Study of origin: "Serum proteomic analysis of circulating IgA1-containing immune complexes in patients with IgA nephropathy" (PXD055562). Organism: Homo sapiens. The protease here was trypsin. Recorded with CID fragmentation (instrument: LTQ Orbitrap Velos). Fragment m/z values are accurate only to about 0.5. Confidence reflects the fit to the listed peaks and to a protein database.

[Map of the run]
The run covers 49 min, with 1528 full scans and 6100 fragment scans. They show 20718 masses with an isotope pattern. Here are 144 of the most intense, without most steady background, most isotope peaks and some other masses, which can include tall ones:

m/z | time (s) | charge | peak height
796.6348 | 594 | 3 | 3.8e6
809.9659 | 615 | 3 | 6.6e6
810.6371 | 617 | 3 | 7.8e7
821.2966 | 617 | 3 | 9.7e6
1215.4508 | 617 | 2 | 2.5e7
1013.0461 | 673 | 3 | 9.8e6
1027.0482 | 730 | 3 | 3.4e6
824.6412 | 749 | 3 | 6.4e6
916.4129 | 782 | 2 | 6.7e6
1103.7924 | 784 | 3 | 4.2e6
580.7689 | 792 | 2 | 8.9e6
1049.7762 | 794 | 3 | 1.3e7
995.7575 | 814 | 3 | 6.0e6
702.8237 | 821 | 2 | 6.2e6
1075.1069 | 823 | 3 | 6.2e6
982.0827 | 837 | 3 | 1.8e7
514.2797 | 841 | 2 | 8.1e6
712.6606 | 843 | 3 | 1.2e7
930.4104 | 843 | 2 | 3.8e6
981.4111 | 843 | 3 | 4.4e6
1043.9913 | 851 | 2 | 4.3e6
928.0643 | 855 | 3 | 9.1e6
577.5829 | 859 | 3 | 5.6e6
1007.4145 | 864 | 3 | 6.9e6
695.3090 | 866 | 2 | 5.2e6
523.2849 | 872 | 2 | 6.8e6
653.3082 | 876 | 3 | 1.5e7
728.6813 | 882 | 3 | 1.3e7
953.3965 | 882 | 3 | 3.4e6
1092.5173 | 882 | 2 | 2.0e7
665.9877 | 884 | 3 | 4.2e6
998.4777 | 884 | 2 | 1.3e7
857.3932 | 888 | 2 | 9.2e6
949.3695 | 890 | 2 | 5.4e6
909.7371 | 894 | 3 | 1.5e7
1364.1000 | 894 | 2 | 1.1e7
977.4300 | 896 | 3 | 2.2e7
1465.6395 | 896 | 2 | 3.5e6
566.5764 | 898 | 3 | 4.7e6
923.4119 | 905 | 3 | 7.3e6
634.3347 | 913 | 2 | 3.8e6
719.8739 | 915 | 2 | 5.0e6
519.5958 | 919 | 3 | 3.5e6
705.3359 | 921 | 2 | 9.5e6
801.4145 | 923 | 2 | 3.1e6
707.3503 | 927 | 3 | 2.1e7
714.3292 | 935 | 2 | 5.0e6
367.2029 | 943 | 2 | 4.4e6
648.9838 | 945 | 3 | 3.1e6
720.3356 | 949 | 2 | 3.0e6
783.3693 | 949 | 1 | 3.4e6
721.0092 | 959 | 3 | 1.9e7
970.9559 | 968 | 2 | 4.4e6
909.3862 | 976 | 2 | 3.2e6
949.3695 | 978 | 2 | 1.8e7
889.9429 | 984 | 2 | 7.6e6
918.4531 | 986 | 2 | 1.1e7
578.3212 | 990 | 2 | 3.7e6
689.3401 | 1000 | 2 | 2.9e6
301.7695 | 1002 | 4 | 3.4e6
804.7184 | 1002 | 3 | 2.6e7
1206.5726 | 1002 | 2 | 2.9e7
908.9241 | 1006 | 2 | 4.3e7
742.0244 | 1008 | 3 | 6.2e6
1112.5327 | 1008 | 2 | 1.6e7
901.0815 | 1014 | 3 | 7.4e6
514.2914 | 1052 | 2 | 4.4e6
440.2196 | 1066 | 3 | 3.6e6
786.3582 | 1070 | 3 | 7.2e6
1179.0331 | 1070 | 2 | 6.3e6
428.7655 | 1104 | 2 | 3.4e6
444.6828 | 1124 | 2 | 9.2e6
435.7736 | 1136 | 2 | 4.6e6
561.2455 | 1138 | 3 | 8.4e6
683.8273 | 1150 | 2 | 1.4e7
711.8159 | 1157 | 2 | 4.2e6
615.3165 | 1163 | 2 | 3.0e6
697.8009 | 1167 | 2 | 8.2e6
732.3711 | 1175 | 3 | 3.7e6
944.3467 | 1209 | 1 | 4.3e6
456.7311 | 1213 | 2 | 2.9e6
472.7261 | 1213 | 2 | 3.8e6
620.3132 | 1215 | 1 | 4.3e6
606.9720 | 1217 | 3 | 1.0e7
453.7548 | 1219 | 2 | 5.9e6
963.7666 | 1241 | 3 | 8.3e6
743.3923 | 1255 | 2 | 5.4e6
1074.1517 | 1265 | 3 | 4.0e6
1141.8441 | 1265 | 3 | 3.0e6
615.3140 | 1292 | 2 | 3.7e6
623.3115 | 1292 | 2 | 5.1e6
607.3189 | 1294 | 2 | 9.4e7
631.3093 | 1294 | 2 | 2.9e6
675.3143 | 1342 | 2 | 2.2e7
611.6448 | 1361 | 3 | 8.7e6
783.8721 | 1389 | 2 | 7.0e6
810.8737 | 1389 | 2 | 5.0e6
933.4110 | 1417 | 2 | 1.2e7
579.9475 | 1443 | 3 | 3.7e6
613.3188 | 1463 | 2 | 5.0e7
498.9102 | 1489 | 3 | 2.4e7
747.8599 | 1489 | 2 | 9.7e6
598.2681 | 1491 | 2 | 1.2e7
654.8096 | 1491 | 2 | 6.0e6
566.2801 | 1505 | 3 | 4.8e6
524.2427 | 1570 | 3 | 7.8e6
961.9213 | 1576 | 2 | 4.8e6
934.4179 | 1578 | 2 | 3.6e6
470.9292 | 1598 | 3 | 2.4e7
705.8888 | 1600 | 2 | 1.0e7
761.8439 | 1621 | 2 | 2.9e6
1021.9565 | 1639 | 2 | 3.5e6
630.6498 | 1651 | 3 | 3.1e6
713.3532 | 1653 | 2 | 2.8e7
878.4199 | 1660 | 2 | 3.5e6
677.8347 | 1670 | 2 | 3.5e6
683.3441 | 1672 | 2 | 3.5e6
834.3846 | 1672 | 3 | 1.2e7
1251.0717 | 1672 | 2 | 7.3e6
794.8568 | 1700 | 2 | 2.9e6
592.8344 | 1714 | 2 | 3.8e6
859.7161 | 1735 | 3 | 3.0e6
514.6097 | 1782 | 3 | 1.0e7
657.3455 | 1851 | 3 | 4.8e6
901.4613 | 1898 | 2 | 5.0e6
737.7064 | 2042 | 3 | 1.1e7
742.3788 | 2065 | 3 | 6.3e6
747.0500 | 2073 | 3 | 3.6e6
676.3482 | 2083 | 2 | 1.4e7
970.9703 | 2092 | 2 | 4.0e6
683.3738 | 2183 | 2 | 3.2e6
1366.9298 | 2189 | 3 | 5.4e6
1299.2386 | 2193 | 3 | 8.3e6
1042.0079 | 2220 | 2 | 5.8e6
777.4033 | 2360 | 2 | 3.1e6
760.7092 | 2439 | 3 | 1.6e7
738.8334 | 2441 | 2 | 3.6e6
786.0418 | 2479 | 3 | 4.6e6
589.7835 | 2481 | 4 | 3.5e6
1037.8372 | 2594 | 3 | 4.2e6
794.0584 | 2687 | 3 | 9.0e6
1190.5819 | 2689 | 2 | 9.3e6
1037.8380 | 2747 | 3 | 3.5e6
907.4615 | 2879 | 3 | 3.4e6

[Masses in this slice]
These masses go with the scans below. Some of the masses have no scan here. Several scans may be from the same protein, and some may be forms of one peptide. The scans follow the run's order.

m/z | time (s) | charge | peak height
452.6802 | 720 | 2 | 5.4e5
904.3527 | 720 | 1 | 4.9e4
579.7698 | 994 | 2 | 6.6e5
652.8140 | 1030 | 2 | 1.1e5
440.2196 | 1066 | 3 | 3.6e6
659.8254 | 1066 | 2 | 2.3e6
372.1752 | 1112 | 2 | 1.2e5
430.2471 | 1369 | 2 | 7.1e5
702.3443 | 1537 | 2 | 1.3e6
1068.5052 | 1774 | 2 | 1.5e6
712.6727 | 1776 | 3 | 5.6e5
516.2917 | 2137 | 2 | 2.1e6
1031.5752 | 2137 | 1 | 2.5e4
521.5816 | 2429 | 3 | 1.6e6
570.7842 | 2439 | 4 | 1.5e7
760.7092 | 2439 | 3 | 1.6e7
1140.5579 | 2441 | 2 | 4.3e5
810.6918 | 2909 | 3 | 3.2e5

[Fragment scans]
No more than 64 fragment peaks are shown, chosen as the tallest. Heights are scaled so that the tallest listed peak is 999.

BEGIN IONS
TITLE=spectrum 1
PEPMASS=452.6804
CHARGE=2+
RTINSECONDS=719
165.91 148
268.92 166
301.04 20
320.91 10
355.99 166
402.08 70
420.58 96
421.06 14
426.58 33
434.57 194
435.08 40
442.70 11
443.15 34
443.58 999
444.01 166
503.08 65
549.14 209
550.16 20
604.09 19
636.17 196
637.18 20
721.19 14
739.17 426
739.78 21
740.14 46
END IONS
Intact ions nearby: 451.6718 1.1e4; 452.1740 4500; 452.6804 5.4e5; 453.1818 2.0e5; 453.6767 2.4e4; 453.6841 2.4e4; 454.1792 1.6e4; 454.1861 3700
Assignment: KGDTFSCM(ox) 99%
Peaks accounted for: [(165.91, "y1"), (268.92, "y2"), (301.04, "b3"), (355.99, "y3"), (402.08, "b4"), (443.58, "p-H2O 2+"), (503.08, "y4"), (549.14, "b5"), (550.16, "b5 13C"), (636.17, "b6"), (637.18, "b6 13C"), (721.19, "b7-H2O"), (739.17, "b7")]

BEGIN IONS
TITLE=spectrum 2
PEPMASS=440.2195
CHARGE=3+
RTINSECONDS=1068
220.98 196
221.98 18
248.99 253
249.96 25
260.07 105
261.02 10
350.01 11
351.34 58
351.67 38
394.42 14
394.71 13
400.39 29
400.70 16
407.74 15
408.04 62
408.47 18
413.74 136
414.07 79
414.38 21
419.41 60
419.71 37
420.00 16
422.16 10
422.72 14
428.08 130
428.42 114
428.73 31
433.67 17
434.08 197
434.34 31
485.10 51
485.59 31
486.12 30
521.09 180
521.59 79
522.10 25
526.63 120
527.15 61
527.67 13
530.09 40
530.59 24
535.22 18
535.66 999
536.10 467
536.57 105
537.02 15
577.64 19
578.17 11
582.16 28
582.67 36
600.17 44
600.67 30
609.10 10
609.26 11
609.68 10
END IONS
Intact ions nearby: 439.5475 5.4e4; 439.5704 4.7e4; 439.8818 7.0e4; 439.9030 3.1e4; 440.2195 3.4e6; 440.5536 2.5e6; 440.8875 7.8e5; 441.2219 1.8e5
Assignment: TFTCTAAHPELK 98%
Peaks accounted for: [(220.98, "a2"), (248.99, "b2"), (260.07, "y2"), (434.08, "y8 2+"), (535.66, "y10 2+")]

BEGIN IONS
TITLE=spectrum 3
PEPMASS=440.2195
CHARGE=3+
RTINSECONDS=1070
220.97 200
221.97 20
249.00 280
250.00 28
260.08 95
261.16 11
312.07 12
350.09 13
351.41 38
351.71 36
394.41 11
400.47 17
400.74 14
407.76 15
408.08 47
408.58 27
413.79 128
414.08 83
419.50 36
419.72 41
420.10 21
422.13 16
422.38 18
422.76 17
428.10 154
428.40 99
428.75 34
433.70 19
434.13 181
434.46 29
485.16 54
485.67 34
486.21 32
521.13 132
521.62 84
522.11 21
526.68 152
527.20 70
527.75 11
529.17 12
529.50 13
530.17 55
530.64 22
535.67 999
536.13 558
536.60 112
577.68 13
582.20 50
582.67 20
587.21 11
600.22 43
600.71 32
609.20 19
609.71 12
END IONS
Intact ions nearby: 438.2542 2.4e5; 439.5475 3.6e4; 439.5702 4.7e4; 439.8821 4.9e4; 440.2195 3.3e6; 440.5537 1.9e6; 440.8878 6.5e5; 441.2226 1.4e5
The same precursor as scan 2 and at about the same time. Recurring here: that scan's b2, y2 and y10 2+.
Assignment: TFTCTAAHPELK 99%
Peaks accounted for: [(249.00, "b2"), (260.08, "y2"), (521.13, "b10-H2O 2+"), (535.67, "y10 2+")]

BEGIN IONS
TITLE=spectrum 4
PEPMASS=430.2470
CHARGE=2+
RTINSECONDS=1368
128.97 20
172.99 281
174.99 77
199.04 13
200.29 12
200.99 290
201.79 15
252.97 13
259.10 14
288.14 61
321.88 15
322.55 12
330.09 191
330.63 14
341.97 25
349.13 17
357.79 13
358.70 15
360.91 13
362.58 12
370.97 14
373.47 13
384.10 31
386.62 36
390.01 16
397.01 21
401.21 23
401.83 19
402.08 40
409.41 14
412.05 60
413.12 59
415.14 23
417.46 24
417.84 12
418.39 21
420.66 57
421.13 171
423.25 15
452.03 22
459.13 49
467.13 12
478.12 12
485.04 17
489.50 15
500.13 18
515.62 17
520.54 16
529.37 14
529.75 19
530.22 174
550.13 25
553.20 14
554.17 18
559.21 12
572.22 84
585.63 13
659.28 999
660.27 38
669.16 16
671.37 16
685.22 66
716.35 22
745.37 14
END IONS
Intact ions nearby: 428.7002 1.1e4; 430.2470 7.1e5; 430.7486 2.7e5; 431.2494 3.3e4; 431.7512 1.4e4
Assignment: SEILELR 99%
Peaks accounted for: [(174.99, "y1"), (288.14, "y2"), (330.09, "b3"), (386.62, "y6 2+"), (415.14, "a4"), (421.13, "p-H2O 2+"), (530.22, "y4"), (572.22, "b5"), (685.22, "b6")]

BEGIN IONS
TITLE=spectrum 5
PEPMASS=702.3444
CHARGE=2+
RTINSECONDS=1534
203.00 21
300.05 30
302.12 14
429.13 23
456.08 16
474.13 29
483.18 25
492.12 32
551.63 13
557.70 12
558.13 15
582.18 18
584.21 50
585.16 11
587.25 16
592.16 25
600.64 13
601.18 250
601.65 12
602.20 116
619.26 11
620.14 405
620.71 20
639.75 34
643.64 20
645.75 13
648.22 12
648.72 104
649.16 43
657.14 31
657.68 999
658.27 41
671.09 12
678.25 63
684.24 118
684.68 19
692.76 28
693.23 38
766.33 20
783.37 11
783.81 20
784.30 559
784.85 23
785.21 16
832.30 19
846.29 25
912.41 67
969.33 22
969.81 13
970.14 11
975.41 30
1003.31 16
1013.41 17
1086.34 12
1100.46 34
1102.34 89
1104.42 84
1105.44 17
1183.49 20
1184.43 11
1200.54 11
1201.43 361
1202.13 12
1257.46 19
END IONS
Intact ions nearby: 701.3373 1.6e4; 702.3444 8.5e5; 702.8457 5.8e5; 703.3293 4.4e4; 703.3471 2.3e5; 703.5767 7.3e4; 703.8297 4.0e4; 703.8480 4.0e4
Assignment: GMLVKQSNVEDSP 55%
Peaks accounted for: [(203.00, "y2"), (300.05, "y3-H2O"), (601.18, "b11 2+"), (657.14, "b6"), (693.23, "p-H2O 2+"), (1102.34, "y10"), (1183.49, "b11-H2O"), (1201.43, "b11")]

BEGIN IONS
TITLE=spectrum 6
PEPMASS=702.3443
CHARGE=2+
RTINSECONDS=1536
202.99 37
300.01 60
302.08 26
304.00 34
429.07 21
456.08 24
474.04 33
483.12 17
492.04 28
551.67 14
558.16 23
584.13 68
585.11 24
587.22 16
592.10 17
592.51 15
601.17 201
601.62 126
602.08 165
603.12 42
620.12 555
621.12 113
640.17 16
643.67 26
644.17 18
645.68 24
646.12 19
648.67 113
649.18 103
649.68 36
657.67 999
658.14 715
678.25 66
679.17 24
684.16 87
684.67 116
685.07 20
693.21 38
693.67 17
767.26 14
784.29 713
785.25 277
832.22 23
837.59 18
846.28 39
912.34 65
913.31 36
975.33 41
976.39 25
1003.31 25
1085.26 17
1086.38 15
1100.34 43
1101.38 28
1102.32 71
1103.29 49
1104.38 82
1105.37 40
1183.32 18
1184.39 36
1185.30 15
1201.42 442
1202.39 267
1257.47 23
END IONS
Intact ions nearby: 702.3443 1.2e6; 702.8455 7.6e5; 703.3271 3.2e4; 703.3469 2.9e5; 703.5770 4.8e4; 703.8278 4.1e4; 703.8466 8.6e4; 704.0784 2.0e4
Assignment: no peptide assigned

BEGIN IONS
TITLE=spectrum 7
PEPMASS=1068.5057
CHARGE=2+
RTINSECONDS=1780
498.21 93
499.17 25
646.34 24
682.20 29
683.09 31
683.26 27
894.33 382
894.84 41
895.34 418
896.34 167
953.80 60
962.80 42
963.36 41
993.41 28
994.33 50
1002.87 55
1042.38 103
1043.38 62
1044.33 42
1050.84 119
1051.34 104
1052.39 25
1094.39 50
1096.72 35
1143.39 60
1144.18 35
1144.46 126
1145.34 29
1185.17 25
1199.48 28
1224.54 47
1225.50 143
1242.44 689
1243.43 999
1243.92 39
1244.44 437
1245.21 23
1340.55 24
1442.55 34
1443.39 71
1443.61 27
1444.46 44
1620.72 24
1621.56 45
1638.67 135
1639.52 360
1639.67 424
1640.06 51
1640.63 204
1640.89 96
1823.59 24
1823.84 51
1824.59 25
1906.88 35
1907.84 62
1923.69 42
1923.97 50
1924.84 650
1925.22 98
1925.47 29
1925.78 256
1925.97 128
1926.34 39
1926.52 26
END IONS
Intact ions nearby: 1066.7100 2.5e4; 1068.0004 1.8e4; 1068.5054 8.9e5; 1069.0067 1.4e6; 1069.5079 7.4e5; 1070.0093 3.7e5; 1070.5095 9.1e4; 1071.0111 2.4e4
Assignment: HYTNPSQDVTVPCPVPSTPP 90%
Peaks accounted for: [(498.21, "y5"), (682.20, "b6-H2O"), (683.09, "b6-NH3"), (894.33, "y9"), (993.41, "y10"), (1042.38, "b9"), (1043.38, "b9 13C"), (1094.39, "y11"), (1143.39, "b10"), (1224.54, "b11-H2O"), (1225.50, "b11-NH3"), (1242.44, "b11"), (1442.55, "b13"), (1621.56, "b15-NH3"), (1638.67, "b15"), (1906.88, "b18-NH3"), (1923.69, "b18")]

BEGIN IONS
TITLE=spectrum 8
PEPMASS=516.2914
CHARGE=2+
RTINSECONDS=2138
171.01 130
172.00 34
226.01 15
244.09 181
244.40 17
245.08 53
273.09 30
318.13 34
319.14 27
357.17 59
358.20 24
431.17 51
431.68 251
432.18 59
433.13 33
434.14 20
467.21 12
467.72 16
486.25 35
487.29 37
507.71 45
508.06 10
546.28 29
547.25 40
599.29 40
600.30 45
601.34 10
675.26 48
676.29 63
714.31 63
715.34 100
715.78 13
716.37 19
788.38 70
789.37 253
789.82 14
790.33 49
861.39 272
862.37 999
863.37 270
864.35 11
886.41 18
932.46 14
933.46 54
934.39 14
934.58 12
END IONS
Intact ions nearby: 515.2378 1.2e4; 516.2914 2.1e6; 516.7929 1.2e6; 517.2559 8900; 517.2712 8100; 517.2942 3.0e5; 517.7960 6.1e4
Assignment: VAFDLEIPK 99%
Peaks accounted for: [(171.01, "b2"), (244.09, "y2"), (318.13, "b3"), (357.17, "y3"), (431.68, "y7 2+"), (433.13, "b4"), (486.25, "y4"), (546.28, "b5"), (599.29, "y5"), (675.26, "b6"), (714.31, "y6"), (788.38, "b7"), (861.39, "y7")]

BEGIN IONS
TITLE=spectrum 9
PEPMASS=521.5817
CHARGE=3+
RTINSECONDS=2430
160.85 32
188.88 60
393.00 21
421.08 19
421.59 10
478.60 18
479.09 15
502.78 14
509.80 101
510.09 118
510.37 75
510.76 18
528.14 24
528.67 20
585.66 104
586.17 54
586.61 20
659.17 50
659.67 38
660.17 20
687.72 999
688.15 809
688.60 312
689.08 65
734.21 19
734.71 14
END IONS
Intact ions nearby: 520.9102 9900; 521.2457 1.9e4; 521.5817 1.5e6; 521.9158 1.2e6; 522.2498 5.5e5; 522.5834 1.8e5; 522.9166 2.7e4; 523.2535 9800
Assignment: GMGFDVDYDFLKR 99%
Peaks accounted for: [(188.88, "b2"), (393.00, "b4"), (528.14, "y8 2+"), (585.66, "y9 2+"), (659.17, "y10 2+"), (687.72, "y11 2+")]

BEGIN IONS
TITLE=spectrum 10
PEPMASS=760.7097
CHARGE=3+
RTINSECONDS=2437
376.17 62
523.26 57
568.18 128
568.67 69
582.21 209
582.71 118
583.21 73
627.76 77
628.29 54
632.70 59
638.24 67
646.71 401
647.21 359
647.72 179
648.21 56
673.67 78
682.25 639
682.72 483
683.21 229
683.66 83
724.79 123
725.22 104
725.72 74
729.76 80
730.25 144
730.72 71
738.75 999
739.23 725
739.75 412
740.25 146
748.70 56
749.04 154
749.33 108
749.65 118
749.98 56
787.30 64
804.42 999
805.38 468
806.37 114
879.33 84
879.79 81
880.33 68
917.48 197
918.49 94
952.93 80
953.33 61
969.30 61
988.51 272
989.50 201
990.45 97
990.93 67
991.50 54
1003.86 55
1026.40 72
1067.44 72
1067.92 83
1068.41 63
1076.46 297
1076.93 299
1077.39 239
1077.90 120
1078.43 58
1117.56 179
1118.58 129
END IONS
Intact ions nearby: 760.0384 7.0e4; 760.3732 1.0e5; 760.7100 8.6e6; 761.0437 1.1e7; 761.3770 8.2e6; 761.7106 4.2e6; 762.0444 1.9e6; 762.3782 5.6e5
Assignment: KGDTFSCMVGHEALPLAFTQK 99%
Peaks accounted for: [(376.17, "y3"), (523.26, "y4"), (582.21, "b11 2+"), (627.76, "y11 2+"), (646.71, "b12 2+"), (682.25, "b13 2+"), (729.76, "b14-H2O 2+"), (738.75, "b14 2+"), (739.23, "b7"), (804.42, "y7"), (805.38, "y7 13C"), (879.33, "b17 2+"), (917.48, "y8"), (918.49, "y8 13C"), (952.93, "b18 2+"), (969.30, "b9"), (988.51, "y9"), (989.50, "y9 13C"), (1026.40, "b10"), (1076.93, "y20 2+"), (1117.56, "y10"), (1118.58, "y10 13C")]

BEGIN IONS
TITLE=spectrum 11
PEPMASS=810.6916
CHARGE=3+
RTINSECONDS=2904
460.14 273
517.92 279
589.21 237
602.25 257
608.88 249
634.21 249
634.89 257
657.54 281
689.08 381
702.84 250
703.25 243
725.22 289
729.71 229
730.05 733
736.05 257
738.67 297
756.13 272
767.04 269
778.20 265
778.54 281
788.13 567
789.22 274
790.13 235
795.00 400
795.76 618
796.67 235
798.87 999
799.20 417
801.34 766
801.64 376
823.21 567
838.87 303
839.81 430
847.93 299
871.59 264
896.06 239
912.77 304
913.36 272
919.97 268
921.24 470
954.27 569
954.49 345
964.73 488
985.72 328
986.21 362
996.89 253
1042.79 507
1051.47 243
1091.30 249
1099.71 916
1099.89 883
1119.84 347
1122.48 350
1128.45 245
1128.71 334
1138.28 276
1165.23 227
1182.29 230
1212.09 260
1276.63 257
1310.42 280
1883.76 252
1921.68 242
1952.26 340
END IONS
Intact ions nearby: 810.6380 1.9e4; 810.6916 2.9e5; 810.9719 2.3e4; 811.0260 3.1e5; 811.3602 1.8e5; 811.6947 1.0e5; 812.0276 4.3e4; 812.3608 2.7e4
Assignment: GFGHNVDFNFLEVMSM(ox)ENNGR 95%
Peaks accounted for: [(460.14, "y4"), (589.21, "y5"), (689.08, "b12 2+"), (729.71, "b13-H2O 2+"), (736.05, "y6"), (738.67, "b13 2+"), (778.54, "y13 2+"), (823.21, "y7"), (838.87, "b15-H2O 2+"), (847.93, "b15 2+"), (921.24, "b16 2+"), (954.27, "y8"), (986.21, "b17 2+"), (1042.79, "b18 2+"), (1091.30, "b19-H2O 2+ or b19-NH3 2+"), (1099.71, "b19 2+"), (1128.71, "b20 2+"), (1182.29, "y10")]

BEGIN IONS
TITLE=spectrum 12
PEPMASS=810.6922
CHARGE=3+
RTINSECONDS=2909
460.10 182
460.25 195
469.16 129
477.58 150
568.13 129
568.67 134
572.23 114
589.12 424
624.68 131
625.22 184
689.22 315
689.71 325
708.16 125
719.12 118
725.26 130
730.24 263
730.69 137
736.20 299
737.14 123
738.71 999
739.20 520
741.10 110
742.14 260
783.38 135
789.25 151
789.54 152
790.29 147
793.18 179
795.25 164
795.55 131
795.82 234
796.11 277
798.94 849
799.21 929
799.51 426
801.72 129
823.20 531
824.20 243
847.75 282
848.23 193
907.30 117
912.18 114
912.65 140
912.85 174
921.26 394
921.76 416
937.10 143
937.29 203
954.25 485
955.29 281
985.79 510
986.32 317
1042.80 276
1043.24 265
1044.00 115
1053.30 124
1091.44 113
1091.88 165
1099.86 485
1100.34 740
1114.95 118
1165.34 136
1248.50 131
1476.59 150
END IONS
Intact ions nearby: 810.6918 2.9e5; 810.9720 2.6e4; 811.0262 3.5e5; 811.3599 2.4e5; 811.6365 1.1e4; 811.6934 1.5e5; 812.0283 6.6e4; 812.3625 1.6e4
The same precursor as scan 11 and at about the same time. Shared peaks include that scan's b15 2+, b17 2+, b18 2+, y4, y5, y6, y7 and y8.
Assignment: GFGHNVDFNFLEVMSM(ox)ENNGR 98%
Peaks accounted for: [(460.25, "y4"), (477.58, "y8 2+"), (568.67, "b10 2+"), (572.23, "y5-NH3"), (589.12, "y5"), (625.22, "b11 2+"), (689.71, "b12 2+"), (719.12, "y6-NH3"), (736.20, "y6"), (737.14, "y6 13C"), (738.71, "b13 2+"), (795.25, "b14-H2O 2+"), (823.20, "y7"), (824.20, "y7 13C"), (847.75, "b15 2+"), (921.76, "b16 2+"), (937.29, "y8-NH3"), (954.25, "y8"), (955.29, "y8 13C"), (985.79, "b17 2+"), (1042.80, "b18 2+"), (1053.30, "y9"), (1100.34, "b19 2+"), (1248.50, "b11"), (1476.59, "b13")]

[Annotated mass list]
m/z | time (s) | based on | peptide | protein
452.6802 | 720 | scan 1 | KGDTFSCM(ox) | IGHA1
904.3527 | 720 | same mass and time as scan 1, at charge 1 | KGDTFSCM(ox) | IGHA1
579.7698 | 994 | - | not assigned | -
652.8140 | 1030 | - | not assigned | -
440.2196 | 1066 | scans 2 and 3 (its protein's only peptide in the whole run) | TFTCTAAHPELK | IGHA2 (or a close relative) (rests on one peptide)
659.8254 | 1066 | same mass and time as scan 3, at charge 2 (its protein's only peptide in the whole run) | TFTCTAAHPELK | IGHA2 (or a close relative) (rests on one peptide)
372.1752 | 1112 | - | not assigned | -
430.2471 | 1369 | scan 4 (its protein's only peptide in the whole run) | SEILELR | NAV3 (or a close relative) (rests on one peptide)
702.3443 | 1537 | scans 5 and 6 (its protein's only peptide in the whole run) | GMLVKQSNVEDSP (uncertain) | SHANK2, if the peptide is right (rests on one peptide)
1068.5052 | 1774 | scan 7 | HYTNPSQDVTVPCPVPSTPP | IGHA1
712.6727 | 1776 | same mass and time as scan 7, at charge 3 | HYTNPSQDVTVPCPVPSTPP | IGHA1
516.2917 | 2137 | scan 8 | VAFDLEIPK | ITIH1
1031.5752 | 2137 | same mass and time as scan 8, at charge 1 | VAFDLEIPK | ITIH1
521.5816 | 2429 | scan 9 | GMGFDVDYDFLKR | ITIH2
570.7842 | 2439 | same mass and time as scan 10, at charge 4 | KGDTFSCMVGHEALPLAFTQK | IGHA1
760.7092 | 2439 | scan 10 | KGDTFSCMVGHEALPLAFTQK | IGHA1
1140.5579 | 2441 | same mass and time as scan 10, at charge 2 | KGDTFSCMVGHEALPLAFTQK | IGHA1
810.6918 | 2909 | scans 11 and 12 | GFGHNVDFNFLEVMSM(ox)ENNGR | ITIH1

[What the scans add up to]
- Scans 1, 7 and 10: 3 peptides of Immunoglobulin heavy constant alpha 1 (IGHA1, P01876). These scans cover residues 89-108 and 307-327 of its 398 residues.
- Scans 8, 11 and 12: 2 peptides of Inter-alpha-trypsin inhibitor heavy chain H1 (ITIH1, P19827). These scans cover residues 85-93 and 434-454 of its 911 residues.